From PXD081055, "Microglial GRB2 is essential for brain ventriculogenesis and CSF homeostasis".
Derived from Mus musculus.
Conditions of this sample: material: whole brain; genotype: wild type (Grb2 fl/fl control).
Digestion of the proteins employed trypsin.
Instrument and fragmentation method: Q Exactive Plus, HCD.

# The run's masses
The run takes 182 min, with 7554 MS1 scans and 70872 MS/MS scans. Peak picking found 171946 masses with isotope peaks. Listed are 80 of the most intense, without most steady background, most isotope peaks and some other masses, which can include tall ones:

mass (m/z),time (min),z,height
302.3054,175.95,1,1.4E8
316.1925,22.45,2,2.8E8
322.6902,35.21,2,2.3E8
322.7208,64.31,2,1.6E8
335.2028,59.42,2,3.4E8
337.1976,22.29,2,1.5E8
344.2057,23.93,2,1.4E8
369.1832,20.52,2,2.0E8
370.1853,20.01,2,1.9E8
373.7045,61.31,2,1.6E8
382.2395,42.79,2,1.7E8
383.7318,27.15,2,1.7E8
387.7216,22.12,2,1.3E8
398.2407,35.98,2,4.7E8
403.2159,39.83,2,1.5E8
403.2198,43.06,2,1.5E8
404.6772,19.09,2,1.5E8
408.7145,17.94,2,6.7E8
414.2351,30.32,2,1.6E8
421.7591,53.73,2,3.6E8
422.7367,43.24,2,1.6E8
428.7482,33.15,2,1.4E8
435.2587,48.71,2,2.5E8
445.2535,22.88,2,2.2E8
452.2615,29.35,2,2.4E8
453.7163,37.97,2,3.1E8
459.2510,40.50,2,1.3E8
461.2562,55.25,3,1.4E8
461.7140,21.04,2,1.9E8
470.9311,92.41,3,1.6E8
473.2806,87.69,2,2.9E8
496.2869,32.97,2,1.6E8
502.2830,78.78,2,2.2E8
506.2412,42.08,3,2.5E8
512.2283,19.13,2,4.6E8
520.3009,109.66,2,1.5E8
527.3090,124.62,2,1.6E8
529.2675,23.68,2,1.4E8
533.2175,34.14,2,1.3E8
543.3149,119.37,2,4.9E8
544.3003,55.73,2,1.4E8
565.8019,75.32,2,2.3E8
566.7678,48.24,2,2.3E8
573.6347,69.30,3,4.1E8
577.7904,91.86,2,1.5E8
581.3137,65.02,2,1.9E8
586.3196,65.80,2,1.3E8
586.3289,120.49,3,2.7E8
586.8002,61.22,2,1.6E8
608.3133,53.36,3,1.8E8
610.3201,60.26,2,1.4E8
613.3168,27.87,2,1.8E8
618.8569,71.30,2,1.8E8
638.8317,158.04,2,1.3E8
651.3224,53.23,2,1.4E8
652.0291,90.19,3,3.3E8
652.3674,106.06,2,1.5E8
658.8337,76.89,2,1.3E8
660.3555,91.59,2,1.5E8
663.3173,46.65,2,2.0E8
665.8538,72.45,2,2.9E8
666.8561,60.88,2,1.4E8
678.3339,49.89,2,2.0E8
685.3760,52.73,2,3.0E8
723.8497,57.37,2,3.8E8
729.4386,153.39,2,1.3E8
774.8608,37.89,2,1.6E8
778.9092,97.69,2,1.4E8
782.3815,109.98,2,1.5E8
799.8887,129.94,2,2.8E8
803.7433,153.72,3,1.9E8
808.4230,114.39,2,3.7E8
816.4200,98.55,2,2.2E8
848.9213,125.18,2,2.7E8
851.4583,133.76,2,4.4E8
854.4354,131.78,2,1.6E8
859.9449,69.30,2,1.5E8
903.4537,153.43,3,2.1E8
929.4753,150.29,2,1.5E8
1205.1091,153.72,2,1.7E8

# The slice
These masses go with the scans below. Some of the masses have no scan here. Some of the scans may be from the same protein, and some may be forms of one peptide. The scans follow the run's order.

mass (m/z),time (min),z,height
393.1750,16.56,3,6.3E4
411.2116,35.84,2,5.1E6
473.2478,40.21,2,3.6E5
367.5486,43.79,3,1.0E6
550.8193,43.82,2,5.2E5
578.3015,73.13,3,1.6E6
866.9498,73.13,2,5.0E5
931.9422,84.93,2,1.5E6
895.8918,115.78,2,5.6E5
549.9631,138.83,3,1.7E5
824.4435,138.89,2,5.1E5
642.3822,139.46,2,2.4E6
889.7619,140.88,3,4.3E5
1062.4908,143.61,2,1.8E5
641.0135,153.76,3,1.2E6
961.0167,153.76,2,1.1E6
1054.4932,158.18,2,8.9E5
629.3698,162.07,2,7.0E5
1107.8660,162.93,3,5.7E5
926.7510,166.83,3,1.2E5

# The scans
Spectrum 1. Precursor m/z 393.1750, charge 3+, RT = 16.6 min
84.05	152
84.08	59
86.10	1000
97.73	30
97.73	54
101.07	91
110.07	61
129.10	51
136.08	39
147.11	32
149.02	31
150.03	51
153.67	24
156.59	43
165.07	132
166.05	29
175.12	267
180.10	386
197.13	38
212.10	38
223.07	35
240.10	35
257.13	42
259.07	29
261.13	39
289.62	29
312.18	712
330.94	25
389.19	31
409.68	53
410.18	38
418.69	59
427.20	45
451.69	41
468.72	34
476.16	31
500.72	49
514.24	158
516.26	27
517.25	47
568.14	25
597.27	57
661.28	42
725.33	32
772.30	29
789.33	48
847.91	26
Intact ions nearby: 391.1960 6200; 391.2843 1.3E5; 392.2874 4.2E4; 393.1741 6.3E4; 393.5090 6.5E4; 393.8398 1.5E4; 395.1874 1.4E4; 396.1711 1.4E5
Interpreted peaks:
175.12: y_1 +R
312.18: y_2 +H
156.59: y_2^2+
427.20: y_3 +D
514.24: y_4 +S
661.28: y_5 +M[+15.9949]
789.33: y_6 +Q
261.13: b_2 +IM[+15.9949]
389.19: b_3 +Q
517.25: b_4 +Q
410.18: y_3-17
597.27: y_5-64
725.33: y_6-64
772.30: y_6-17
197.13: b_2-64
257.13: int(QQ)
84.05: immonium Q-17
86.10: immonium L/I
101.07: immonium Q
110.07: immonium H
Top candidate: IM[+15.9949]QQM[+15.9949]SDHR (secure, 99%)

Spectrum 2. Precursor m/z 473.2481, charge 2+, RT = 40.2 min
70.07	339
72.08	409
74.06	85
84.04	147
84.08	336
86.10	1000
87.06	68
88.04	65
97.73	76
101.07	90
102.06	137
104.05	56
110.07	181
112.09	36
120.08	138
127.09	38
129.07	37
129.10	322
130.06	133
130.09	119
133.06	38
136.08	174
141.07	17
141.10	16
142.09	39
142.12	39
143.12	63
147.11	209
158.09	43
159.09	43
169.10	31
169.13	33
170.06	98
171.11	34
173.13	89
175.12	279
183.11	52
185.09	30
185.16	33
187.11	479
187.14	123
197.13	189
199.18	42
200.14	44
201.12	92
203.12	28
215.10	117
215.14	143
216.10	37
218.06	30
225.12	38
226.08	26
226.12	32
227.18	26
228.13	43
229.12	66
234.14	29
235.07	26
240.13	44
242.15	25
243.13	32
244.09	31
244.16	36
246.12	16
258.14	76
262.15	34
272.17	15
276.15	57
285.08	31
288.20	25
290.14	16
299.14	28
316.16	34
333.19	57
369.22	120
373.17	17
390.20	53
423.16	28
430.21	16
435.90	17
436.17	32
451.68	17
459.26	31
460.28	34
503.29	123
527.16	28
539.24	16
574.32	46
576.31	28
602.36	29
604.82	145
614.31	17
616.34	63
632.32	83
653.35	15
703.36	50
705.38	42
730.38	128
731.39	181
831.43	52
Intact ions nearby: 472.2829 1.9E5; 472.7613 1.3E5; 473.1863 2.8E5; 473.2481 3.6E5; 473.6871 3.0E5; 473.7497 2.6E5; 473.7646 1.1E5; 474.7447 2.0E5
Interpreted peaks:
147.11: y_1 +K
276.15: y_2 +E
390.20: y_3 +N
503.29: y_4 +I
632.32: y_5 +E
731.39: y_6 +V
215.10: b_2 +DV
129.10: y_1-18
130.09: y_1-17
258.14: y_2-18
373.17: y_3-17
614.31: y_5-18
88.04: a_1
187.11: a_2
72.08: immonium V
84.04: immonium E-18
84.08: immonium K-17
86.10: immonium L/I
87.06: immonium N
102.06: immonium E
Top candidate: DVVEINEK (secure, 99%)

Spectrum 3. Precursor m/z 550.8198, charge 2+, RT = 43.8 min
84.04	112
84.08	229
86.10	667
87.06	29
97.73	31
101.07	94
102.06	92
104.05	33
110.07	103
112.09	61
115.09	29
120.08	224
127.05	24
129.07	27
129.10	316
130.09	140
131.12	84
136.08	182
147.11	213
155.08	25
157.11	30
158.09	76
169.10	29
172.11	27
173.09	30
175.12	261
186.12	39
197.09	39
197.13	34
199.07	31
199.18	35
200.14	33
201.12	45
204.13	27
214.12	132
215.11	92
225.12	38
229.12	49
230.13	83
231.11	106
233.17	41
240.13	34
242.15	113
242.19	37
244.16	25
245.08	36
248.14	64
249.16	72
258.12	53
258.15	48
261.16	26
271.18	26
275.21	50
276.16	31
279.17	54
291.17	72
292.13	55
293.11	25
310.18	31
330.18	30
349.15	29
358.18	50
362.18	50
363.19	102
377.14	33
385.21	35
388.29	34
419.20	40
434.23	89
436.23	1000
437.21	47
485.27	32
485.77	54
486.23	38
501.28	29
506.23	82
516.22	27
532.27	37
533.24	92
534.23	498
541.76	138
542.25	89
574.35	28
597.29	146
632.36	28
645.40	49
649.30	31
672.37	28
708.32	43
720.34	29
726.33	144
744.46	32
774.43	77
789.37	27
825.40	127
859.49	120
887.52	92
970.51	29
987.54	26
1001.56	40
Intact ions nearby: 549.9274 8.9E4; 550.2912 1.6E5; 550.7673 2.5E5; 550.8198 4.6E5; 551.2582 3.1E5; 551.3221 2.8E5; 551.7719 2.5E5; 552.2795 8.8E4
Interpreted peaks:
147.11: y_1 +K
275.21: y_2 +K
388.29: y_3 +L
645.40: y_5 +EQ
774.43: y_6 +E
887.52: y_7 +L
1001.56: y_8 +N
501.28: y_8^2+
214.12: b_2 +VN
129.10: y_1-18
130.09: y_1-17
197.09: b_2-17
310.18: b_3-17
186.12: a_2
84.04: immonium E-18
84.08: immonium K-17
86.10: immonium L/I
87.06: immonium N
101.07: immonium Q
102.06: immonium E
Top candidate: VNLEEQLKK (secure, 99%)
Likely interfering peptide: QFVEYASEK [z=2] - y_2 276.16, y_3 363.19, y_4 434.23, y_5 597.29, y_6 726.33, y_7 825.40

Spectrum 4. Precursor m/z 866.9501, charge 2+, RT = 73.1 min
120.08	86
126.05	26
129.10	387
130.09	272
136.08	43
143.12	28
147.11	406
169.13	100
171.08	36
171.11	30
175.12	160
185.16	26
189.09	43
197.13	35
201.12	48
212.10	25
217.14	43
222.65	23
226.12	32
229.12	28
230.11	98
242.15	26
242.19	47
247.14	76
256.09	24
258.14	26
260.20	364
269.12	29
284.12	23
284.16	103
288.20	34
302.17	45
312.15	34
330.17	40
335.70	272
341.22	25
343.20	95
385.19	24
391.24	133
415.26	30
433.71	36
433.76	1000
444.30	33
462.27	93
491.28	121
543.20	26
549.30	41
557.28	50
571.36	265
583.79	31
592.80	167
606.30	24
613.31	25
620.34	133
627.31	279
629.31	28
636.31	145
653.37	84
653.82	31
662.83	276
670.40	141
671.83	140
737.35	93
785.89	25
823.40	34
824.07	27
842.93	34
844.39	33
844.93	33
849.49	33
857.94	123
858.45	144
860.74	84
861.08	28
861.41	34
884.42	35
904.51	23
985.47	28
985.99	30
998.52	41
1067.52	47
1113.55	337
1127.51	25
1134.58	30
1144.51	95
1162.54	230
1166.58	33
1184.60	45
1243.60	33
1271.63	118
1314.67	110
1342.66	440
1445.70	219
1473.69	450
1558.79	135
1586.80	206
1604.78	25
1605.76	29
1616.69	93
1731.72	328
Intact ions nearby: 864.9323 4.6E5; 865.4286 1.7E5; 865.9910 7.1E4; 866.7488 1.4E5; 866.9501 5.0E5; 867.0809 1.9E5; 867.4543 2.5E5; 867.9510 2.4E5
Interpreted peaks:
147.11: y_1 +K
260.20: y_2 +L
391.24: y_3 +M
462.27: y_4 +A
549.30: y_5 +S
620.34: y_6 +A
1162.54: y_12
189.09: b_2 +TS
302.17: b_3 +I
415.26: b_4 +L
571.36: b_5 +R
998.52: b_10
1113.55: b_11 +D
557.28: b_11^2+
1184.60: b_12 +A
592.80: b_12^2+
1271.63: b_13 +S
636.31: b_13^2+
1342.66: b_14 +A
671.83: b_14^2+
1473.69: b_15 +M
737.35: b_15^2+
1586.80: b_16 +L
129.10: y_1-18
130.09: y_1-17
242.19: y_2-18
1144.51: y_12-18
171.08: b_2-18
284.16: b_3-18
1166.58: b_12-18
583.79: b_12-18^2+
627.31: b_13-18^2+
662.83: b_14-18^2+
1314.67: a_14
1445.70: a_15
1558.79: a_16
857.94: p-18^2+
201.12: int(SI)
212.10: int(PGG)
230.11: int(ASA)
543.20: int(PGGSED)
858.45: p-18^2+ 13C
Top candidate: TSILRPGGSEDASAMLK (secure, 99%)

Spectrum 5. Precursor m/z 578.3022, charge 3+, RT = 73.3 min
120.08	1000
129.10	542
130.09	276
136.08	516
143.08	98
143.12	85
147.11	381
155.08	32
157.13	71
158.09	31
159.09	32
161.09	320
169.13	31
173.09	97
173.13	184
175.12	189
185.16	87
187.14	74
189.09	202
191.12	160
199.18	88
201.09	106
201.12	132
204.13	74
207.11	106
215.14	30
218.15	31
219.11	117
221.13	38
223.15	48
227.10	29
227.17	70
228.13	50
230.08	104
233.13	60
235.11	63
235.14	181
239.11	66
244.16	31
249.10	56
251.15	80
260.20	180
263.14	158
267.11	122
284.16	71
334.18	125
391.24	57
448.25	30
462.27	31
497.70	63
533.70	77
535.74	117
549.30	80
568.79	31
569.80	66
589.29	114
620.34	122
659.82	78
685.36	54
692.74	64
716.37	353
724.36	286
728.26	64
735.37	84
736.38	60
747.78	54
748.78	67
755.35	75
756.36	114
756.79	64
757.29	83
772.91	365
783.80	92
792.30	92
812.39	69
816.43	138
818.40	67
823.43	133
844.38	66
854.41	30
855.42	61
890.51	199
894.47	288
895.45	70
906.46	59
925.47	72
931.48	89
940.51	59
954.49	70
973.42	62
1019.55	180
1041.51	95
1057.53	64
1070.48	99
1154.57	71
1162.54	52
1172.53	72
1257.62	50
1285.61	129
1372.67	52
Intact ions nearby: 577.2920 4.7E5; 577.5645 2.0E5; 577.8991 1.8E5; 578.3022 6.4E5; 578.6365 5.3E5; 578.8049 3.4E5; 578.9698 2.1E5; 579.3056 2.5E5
Same neutral mass as scan 4, in a different charge state and at about the same time. The peaks in common include that scan's b_2, y_1, y_2, y_3, y_4, y_5, y_6 and y_12.
Interpreted peaks:
147.11: y_1 +K
260.20: y_2 +L
391.24: y_3 +M
462.27: y_4 +A
549.30: y_5 +S
620.34: y_6 +A
735.37: y_7 +D
1162.54: y_12
659.82: y_13^2+ +R
716.37: y_14^2+ +L
772.91: y_15^2+ +I
816.43: y_16^2+ +S
189.09: b_2 +TS
129.10: y_1-18
130.09: y_1-17
284.16: b_3-18
161.09: a_2
Top candidate: TSILRPGGSEDASAMLK (secure, 99%)

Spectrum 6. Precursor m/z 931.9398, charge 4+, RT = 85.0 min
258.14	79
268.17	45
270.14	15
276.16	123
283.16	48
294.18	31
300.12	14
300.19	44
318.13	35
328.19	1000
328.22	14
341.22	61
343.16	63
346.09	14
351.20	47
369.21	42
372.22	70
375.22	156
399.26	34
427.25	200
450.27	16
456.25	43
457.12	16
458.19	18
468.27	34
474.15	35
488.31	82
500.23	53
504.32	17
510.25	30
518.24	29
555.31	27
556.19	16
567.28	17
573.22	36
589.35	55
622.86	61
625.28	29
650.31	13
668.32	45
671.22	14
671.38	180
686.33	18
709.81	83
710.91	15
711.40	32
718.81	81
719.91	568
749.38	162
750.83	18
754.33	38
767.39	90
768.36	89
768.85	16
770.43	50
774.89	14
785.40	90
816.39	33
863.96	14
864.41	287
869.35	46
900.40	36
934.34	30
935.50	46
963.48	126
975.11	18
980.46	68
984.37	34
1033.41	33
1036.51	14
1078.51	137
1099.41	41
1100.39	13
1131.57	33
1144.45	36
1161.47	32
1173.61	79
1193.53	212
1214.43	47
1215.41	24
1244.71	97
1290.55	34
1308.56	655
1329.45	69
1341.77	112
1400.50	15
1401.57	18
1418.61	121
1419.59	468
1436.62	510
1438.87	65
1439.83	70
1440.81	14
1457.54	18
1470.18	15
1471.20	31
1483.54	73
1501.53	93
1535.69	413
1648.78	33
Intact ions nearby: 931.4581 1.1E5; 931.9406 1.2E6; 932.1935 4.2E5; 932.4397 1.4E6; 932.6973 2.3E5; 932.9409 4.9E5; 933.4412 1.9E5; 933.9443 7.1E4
Interpreted peaks: nothing assigned
Top candidate: no confident match
Several fragments fit a peptide of similar m/z: TVSETPAVPPVSEDEDDDDDATPPPVIAPRPEHTK [z=4] - b_5 518.24, b_8 785.40, y_8 935.50, y_11 1244.71, y_12 1341.77

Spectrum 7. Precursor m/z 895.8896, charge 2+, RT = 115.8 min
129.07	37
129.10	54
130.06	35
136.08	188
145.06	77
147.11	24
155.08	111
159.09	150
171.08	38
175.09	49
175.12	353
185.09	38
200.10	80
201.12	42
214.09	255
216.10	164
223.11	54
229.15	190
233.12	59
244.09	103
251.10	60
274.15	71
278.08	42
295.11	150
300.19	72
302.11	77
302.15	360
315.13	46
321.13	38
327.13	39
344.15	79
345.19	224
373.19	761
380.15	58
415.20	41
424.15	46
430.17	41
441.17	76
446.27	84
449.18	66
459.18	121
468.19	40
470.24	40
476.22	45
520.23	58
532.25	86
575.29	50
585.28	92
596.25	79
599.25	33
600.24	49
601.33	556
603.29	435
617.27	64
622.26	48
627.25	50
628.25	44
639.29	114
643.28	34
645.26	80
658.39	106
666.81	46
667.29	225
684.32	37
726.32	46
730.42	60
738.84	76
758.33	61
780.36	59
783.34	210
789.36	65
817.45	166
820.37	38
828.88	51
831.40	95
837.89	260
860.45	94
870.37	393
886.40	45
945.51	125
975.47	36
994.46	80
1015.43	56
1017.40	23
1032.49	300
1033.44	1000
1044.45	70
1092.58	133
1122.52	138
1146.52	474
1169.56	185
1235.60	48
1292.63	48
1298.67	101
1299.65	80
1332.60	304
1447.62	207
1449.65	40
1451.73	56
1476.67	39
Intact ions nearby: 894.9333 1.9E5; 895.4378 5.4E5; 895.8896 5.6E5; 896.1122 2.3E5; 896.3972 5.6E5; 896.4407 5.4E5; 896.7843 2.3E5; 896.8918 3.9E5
Interpreted peaks:
175.12: y_1 +R
476.22: y_3 +WD
639.29: y_4 +Y
726.32: y_5 +S
783.34: y_6 +G
870.37: y_7 +S
1033.44: y_8 +Y
1146.52: y_9 +I
1332.60: y_10 +W
1447.62: y_11 +D
145.06: b_2 +SG
216.10: b_3 +A
344.15: b_4 +Q
459.18: b_5 +D
645.26: b_6 +W
622.26: y_4-17
1015.43: y_8-18
327.13: b_4-17
441.17: b_5-18
627.25: b_6-18
617.27: a_6
315.13: int(AQD)
415.20: int(DWI)
430.17: int(QDW)
136.08: immonium Y
159.09: immonium W
Top candidate: SGAQDWIYSGSYWDR (secure, 99%)

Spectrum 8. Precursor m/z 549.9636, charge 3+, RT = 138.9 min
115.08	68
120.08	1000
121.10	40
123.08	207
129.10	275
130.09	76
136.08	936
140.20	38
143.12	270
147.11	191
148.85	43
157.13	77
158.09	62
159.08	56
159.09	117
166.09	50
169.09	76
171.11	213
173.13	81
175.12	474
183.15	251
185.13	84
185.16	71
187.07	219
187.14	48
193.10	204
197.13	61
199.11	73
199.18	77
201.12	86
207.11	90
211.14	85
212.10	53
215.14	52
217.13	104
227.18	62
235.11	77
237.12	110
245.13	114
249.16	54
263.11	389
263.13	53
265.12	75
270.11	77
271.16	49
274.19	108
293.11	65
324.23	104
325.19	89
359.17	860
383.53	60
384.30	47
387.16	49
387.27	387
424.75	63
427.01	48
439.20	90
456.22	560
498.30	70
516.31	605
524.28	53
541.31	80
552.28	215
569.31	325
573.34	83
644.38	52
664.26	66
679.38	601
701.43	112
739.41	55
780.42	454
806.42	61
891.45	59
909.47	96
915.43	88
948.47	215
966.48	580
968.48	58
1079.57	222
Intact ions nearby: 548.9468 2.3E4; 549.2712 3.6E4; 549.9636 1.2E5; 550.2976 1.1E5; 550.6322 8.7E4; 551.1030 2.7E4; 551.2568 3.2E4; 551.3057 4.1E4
Interpreted peaks:
175.12: y_1 +R
274.19: y_2 +V
387.27: y_3 +L
516.31: y_4 +E
679.38: y_5 +Y
780.42: y_6 +T
909.47: y_7 +E
966.48: y_8 +G
1079.57: y_9 +L
245.13: b_2 +PF
359.17: b_3 +N
456.22: b_4 +P
569.31: b_5 +L
739.41: b_7 +LG
158.09: y_1-17
498.30: y_4-18
891.45: y_7-18
948.47: y_8-18
439.20: b_4-17
552.28: b_5-17
217.13: a_2
541.31: a_5
143.12: int(LG-28)
159.08: int(GE-28)
171.11: int(LG)
183.15: int(PL-28)
187.07: int(GE)
199.18: int(LL-28)
211.14: int(PL)
212.10: int(NP)
227.18: int(LL)
237.12: int(TY-28)
265.12: int(TY)
293.11: int(YE)
324.23: int(PLL)
325.19: int(NPL)
120.08: immonium F
136.08: immonium Y
Top candidate: PFNPLLGETYELVR (secure, 99%)

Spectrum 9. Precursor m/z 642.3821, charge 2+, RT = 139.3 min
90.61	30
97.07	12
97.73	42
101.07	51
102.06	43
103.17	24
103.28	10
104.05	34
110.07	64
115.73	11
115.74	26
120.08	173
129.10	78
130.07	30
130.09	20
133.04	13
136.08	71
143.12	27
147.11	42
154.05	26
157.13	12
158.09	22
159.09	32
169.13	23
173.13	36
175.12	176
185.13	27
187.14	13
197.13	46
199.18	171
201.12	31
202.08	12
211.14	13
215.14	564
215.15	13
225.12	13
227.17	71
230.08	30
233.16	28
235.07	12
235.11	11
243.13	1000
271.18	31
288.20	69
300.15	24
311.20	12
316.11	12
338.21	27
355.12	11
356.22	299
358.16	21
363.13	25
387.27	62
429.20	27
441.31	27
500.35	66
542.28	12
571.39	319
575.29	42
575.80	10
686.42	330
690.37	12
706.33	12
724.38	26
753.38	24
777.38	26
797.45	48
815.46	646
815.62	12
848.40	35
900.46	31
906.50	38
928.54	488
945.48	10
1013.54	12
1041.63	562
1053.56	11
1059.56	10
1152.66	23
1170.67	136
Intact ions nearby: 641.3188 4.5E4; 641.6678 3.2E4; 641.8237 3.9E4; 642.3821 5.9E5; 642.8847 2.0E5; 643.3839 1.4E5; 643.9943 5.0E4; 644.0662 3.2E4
Interpreted peaks:
175.12: y_1 +R
288.20: y_2 +L
387.27: y_3 +V
500.35: y_4 +L
571.39: y_5 +A
686.42: y_6 +D
815.46: y_7 +E
928.54: y_8 +L
1041.63: y_9 +L
1170.67: y_10 +E
243.13: b_2 +IE
356.22: b_3 +L
158.09: y_1-17
271.18: y_2-17
797.45: y_7-18
1152.66: y_10-18
225.12: b_2-18
338.21: b_3-18
215.14: a_2
157.13: int(AL-28)
185.13: int(AL)
199.18: int(LL-28)
227.17: int(LL)
300.15: int(DAL)
316.11: int(EDA)
358.16: int(LED)
429.20: int(LEDA)
102.06: immonium E
Top candidate: IELLEDALVLR (secure, 99%)

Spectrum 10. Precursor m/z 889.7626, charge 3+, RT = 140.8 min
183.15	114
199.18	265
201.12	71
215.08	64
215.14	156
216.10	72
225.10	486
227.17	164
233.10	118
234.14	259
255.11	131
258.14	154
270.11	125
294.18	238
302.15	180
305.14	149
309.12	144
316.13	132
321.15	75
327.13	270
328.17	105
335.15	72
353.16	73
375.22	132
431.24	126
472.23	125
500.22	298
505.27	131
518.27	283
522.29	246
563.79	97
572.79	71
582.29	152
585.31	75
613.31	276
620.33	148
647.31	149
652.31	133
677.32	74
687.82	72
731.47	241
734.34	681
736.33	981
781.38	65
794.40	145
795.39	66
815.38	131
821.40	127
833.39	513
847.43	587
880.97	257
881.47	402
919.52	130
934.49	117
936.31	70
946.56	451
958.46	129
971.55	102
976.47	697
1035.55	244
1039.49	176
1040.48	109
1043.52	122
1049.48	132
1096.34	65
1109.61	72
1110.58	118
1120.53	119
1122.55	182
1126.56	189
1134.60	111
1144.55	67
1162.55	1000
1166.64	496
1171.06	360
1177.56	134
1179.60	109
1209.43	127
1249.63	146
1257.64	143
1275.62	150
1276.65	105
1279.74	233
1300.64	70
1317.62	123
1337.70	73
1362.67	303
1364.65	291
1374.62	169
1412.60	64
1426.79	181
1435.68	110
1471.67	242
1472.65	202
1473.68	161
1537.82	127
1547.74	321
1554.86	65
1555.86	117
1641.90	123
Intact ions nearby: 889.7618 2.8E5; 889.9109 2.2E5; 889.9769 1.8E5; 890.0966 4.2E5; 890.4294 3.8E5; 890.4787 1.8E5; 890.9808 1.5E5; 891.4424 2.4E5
Interpreted peaks:
294.18: y_2 +FK
431.24: y_3 +H
518.27: y_4 +S
647.31: y_5 +E
734.34: y_6 +S
847.43: y_7 +I
976.47: y_8 +E
1162.55: y_9 +W
1275.62: y_10 +L
1362.67: y_11 +S
1547.74: y_13 +GQ
1122.55: y_20^2+
1171.06: y_21^2+ +P
270.11: b_3 +DGP
327.13: b_4 +G
677.32: b_8
1120.53: b_12
958.46: y_8-18
1144.55: y_9-18
309.12: b_4-18
1374.62: b_15-18
258.14: int(GVT)
505.27: int(PGPPGV)
Top candidate: DGPGPPGVTENVGQSLWEISESHFK (secure, 99%)

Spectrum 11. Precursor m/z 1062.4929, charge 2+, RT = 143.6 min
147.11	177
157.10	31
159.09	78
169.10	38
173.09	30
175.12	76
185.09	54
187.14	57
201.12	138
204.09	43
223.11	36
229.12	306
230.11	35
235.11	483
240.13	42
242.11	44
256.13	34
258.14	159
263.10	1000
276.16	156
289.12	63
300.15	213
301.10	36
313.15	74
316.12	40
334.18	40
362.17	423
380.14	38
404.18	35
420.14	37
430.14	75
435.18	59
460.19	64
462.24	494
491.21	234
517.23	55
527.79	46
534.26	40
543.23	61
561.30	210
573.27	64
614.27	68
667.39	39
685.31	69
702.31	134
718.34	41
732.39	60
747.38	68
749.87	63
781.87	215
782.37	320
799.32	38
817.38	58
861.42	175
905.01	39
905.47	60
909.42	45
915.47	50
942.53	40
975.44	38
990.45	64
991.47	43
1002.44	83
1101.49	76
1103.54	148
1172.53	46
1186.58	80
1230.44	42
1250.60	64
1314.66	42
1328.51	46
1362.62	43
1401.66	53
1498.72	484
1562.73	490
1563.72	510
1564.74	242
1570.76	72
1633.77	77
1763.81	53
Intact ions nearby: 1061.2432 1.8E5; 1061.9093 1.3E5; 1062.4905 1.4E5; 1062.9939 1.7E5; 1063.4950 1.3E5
Interpreted peaks:
147.11: y_1 +K
276.16: y_2 +E
462.24: y_3 +W
561.30: y_4 +V
747.38: y_5 +W
861.42: y_6 +N
990.45: y_7 +E
1103.54: y_8 +L
1250.60: y_9 +M[+15.9949]
1562.73: y_12 +PSQ
781.87: y_12^2+
1633.77: y_13 +A
817.38: y_13^2+
263.10: b_2 +DF
362.17: b_3 +V
491.21: b_4 +E
258.14: y_2-18
1186.58: y_9-64
749.87: y_12-64^2+
235.11: a_2
334.18: a_3
157.10: int(PS-28)
169.10: int(AP)
185.09: int(PS)
201.12: int(VE-28)
229.12: int(VE)
300.15: int(VEA)
313.15: int(PSQ)
460.19: int(PSQM[+15.9949])
573.27: int(PSQM[+15.9949]L)
702.31: int(PSQM[+15.9949]LE)
159.09: immonium W
782.37: y_12^2+ 13C
Top candidate: DFVEAPSQM[+15.9949]LENWVWEK (secure, 99%)

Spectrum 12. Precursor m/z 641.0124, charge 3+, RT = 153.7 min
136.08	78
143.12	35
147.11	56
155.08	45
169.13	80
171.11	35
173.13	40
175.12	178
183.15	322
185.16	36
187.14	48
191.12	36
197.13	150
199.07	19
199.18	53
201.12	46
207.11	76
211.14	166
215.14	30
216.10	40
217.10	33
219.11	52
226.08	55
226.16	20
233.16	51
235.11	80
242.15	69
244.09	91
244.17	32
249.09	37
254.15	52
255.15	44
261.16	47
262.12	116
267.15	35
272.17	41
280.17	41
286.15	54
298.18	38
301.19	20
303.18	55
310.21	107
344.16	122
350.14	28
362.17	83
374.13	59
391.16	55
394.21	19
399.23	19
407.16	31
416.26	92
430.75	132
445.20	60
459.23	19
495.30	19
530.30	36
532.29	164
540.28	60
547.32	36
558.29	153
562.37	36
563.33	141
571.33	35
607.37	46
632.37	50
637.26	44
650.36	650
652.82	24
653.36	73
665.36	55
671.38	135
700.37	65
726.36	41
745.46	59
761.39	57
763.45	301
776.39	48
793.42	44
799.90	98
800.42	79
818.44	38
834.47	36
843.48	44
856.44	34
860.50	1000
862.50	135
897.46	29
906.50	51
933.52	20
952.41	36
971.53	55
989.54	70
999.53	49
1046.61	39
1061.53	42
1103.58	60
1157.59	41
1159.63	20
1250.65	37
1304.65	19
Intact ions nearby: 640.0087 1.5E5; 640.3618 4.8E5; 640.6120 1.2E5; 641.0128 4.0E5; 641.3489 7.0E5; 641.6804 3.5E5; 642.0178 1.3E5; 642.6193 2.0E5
Interpreted peaks:
175.12: y_1 +R
303.18: y_2 +Q
416.26: y_3 +L
563.33: y_4 +F
650.36: y_5 +S
763.45: y_6 +L
860.50: y_7 +P
430.75: y_7^2+
989.54: y_8 +E
1103.58: y_9 +N
1250.65: y_10 +F
215.14: b_2 +IT
362.17: b_3 +M[+15.9949]
459.23: b_4 +P
558.29: b_5 +V
671.38: b_6 +I
818.44: b_7 +F
1061.53: b_9 +NE
286.15: y_2-17
399.23: y_3-17
843.48: y_7-17
971.53: y_8-18
197.13: b_2-18
298.18: b_3-64
344.16: b_3-18
540.28: b_5-18
187.14: a_2
530.30: a_5
173.13: int(LS-28)
183.15: int(PL-28)
201.12: int(LS)
207.11: int(SF-28)
211.14: int(PL)
216.10: int(NE-28)
217.10: int(SF-18)
226.08: int(NE-18)
233.16: int(IF-28)
235.11: int(SF)
242.15: int(LQ)
244.09: int(NE)
249.09: int(TM[+15.9949])
261.16: int(IF)
262.12: int(FN)
310.21: int(PVI)
391.16: int(FNE)
571.33: int(PVIFN)
700.37: int(PVIFNE)
Top candidate: ITM[+15.9949]PVIFNEPLSFLQR (secure, 99%)

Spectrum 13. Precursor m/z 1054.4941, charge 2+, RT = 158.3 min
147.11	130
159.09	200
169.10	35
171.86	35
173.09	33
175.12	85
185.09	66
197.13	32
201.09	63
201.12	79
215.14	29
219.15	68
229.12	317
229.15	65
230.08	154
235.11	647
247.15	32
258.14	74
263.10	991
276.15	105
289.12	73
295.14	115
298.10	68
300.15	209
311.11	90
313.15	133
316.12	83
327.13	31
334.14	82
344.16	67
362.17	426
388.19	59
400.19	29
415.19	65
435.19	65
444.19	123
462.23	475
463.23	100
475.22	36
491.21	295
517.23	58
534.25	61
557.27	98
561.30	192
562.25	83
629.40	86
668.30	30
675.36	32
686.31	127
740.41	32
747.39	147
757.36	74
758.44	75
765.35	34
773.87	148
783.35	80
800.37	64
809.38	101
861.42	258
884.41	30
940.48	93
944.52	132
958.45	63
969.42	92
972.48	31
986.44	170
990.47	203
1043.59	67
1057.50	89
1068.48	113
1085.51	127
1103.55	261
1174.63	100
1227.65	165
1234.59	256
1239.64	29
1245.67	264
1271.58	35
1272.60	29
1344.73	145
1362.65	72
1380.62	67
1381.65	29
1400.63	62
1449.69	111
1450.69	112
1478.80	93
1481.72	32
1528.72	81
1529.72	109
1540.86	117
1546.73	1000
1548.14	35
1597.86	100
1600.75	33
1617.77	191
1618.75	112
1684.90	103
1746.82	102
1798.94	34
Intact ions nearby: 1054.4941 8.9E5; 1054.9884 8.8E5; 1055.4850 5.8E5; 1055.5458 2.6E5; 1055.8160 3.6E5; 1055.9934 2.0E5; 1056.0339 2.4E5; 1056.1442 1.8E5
Compared with scan 11, the neutral mass is about 16.00 Da lighter. The peaks in common include that scan's y_1, y_2, y_3, y_4, y_5, y_6, y_7 and y_8. Shifted by that mass, divided by the ion's charge: that scan's y_9 to 1234.59, y_12 to 1546.73, y_12^2+ to 773.87, y_13 to 1617.77, y_13^2+ to 809.38.
Interpreted peaks:
147.11: y_1 +K
276.15: y_2 +E
462.23: y_3 +W
561.30: y_4 +V
747.39: y_5 +W
861.42: y_6 +N
990.47: y_7 +E
1103.55: y_8 +L
1234.59: y_9 +M
1362.65: y_10 +Q
1449.69: y_11 +S
1546.73: y_12 +P
773.87: y_12^2+
1617.77: y_13 +A
809.38: y_13^2+
1746.82: y_14 +E
263.10: b_2 +DF
362.17: b_3 +V
491.21: b_4 +E
562.25: b_5 +A
258.14: y_2-18
1528.72: y_12-18
1600.75: y_13-17
344.16: b_3-18
235.11: a_2
534.25: a_5
169.10: int(AP)
173.09: int(EA-28)
185.09: int(PS)
201.09: int(EA)
201.12: int(VE-28)
219.15: int(FV-28)
229.12: int(VE)
247.15: int(FV)
295.14: int(PSQ-18)
300.15: int(VEA)
313.15: int(PSQ)
400.19: int(NWV)
444.19: int(PSQM)
557.27: int(PSQML)
686.31: int(PSQMLE)
159.09: immonium W
1450.69: y_11 13C
1529.72: y_12-18 13C
Top candidate: DFVEAPSQMLENWVWEK (secure, 99%)

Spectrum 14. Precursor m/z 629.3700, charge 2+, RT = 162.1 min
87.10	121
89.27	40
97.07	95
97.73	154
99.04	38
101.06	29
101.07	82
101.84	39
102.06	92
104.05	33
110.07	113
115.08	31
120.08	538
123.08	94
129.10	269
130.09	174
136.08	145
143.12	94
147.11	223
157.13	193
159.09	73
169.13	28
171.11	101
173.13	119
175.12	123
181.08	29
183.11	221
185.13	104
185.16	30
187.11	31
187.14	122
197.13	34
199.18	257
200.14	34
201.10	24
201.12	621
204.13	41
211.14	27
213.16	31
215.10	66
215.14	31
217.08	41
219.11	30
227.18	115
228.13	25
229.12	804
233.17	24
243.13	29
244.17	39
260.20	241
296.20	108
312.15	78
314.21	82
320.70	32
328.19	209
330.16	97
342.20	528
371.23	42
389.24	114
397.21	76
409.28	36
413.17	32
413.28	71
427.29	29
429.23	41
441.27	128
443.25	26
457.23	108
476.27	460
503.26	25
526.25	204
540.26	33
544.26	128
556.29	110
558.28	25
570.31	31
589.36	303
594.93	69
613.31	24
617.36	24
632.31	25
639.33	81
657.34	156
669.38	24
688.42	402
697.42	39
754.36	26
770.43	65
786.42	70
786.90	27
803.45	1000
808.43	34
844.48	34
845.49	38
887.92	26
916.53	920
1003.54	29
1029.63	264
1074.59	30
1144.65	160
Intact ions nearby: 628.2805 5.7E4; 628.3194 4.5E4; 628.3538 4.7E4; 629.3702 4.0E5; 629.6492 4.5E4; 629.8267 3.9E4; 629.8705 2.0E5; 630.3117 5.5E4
Interpreted peaks:
147.11: y_1 +K
260.20: y_2 +I
389.24: y_3 +E
476.27: y_4 +S
589.36: y_5 +L
688.42: y_6 +V
803.45: y_7 +D
916.53: y_8 +L
1029.63: y_9 +I
1144.65: y_10 +D
229.12: b_2 +LD
342.20: b_3 +I
570.31: b_5 +LD
669.38: b_6 +V
129.10: y_1-18
130.09: y_1-17
371.23: y_3-18
786.42: y_7-17
201.12: a_2
314.21: a_3
185.16: int(VL-28)
187.11: int(DV-28)
199.18: int(IL-28)
213.16: int(VL)
215.10: int(DV)
215.14: int(EI-28)
217.08: int(SE)
227.18: int(IL)
243.13: int(EI)
312.15: int(LSE-18)
328.19: int(LDV)
330.16: int(LSE)
429.23: int(VLSE)
441.27: int(ILDV)
457.23: int(DILD)
102.06: immonium E
Top candidate: LDILDVLSEIK (secure, 99%)

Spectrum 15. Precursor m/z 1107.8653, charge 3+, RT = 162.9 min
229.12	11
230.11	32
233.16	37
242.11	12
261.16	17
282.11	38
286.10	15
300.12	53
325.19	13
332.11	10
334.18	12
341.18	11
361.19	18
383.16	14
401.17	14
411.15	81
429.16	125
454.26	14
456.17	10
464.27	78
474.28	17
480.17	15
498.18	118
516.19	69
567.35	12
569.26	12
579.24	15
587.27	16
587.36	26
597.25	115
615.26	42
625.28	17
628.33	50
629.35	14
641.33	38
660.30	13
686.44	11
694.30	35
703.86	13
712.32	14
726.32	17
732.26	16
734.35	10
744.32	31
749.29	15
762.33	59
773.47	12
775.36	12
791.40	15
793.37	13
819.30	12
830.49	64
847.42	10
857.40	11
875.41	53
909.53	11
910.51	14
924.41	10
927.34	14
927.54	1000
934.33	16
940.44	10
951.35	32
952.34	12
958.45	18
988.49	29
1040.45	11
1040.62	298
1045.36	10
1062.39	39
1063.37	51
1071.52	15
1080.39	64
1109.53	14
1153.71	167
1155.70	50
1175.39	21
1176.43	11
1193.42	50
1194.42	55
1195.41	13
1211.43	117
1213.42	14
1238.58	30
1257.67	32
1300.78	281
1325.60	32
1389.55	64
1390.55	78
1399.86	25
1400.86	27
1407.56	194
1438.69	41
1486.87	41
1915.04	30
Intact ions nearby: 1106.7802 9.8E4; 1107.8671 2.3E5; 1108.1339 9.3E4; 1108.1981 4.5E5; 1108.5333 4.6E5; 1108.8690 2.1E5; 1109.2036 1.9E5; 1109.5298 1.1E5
Interpreted peaks:
361.19: y_2 +WR
474.28: y_3 +L
587.36: y_4 +L
686.44: y_5 +V
773.47: y_6 +S
830.49: y_7 +G
927.54: y_8 +P
464.27: y_8^2+
1040.62: y_9 +I
1153.71: y_10 +I
1300.78: y_11 +F
1399.86: y_12 +V
1486.87: y_13 +S
1915.04: y_17
230.11: b_2 +QT
749.29: b_7
951.35: b_9 +SD
1080.39: b_10 +E
1211.43: b_11 +M
1407.56: b_13 +PV
909.53: y_8-18
910.51: y_8-17
300.12: b_3-17
732.26: b_7-17
819.30: b_8-17
934.33: b_9-17
1062.39: b_10-18
1063.37: b_10-17
1193.42: b_11-18
1194.42: b_11-17
1389.55: b_13-18
1390.55: b_13-17
233.16: int(FI-28)
242.11: int(PGS)
261.16: int(FI)
332.11: int(ESD)
334.18: int(SVF)
341.18: int(PGSV)
429.16: int(PDSE)
454.26: int(PGSVL)
516.19: int(PDSES)
567.35: int(PGSVLL)
615.26: int(PDSESV)
625.28: int(PVPDSE)
1400.86: y_12 13C
Top candidate: QTSSSEESDEMPVPDSESVFIIPGSVLLWR (secure, 99%)

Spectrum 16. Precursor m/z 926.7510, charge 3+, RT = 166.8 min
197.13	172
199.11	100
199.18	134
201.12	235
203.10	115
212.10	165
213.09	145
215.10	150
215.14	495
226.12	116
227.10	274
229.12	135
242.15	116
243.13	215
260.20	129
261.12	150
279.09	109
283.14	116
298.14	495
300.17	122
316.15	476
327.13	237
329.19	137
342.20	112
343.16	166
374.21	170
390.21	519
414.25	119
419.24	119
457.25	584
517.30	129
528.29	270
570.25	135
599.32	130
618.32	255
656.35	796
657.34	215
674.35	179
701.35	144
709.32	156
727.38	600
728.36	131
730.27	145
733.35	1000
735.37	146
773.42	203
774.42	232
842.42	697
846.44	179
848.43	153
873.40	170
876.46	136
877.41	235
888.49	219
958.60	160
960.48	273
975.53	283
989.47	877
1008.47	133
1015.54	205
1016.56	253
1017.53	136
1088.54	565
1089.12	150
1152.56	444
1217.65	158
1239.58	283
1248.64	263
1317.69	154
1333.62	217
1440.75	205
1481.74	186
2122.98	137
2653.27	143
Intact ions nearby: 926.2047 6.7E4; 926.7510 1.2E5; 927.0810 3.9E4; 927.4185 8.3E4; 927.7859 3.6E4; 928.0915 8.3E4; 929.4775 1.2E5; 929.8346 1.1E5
Interpreted peaks:
329.19: y_3 +GPR
457.25: y_5 +GA
528.29: y_6 +A
599.32: y_7 +A
300.17: y_7^2+
656.35: y_8 +G
727.38: y_9 +A
842.42: y_10 +D
989.47: y_11 +F
1152.56: y_12 +Y
1239.58: y_13 +S
316.15: b_3 +DSL
1481.74: y_15-18
298.14: b_3-18
226.12: int(AGP)
283.14: int(GAGP)
Top candidate: DSLFC[+57.0215]PDELDSLFSYFDAGAAGAGPR (probable, 90%)

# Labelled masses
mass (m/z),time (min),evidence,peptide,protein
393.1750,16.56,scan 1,IM[+15.9949]QQM[+15.9949]SDHR,Ddah1
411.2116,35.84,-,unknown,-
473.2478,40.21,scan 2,DVVEINEK,Cyld
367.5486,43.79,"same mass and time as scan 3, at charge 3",VNLEEQLKK,Rabep1
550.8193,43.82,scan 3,VNLEEQLKK,Rabep1
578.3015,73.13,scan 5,TSILRPGGSEDASAMLK,Thop1
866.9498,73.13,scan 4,TSILRPGGSEDASAMLK,Thop1
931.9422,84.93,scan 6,unknown,-
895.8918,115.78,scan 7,SGAQDWIYSGSYWDR,Osbpl1a
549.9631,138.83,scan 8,PFNPLLGETYELVR,Osbpl1a
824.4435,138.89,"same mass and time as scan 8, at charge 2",PFNPLLGETYELVR,Osbpl1a
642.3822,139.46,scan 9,IELLEDALVLR,Snap47
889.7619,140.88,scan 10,DGPGPPGVTENVGQSLWEISESHFK,Panx1
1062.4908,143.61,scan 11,DFVEAPSQM[+15.9949]LENWVWEK,Thop1
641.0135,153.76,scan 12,ITM[+15.9949]PVIFNEPLSFLQR,Osbpl1a
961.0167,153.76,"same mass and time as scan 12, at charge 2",ITM[+15.9949]PVIFNEPLSFLQR,Osbpl1a
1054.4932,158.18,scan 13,DFVEAPSQMLENWVWEK,Thop1
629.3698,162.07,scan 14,LDILDVLSEIK,Adss1
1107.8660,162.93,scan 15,QTSSSEESDEMPVPDSESVFIIPGSVLLWR,Osbpl1a
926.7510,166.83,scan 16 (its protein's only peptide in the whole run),DSLFC[+57.0215]PDELDSLFSYFDAGAAGAGPR,Acap3 (rests on one peptide)

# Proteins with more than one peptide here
- Scans 4, 5, 11 and 13: 2 peptides of Thimet oligopeptidase (Thop1, Q8C1A5). These scans cover residues 499-515 and 643-659 of its 687 residues.
- Scans 7, 8, 12 and 15: 4 peptides of Oxysterol-binding protein-related protein 1 (Osbpl1a, Q91XL9). These scans cover residues 564-579, 624-637, 806-835 and 927-941 of its 950 residues.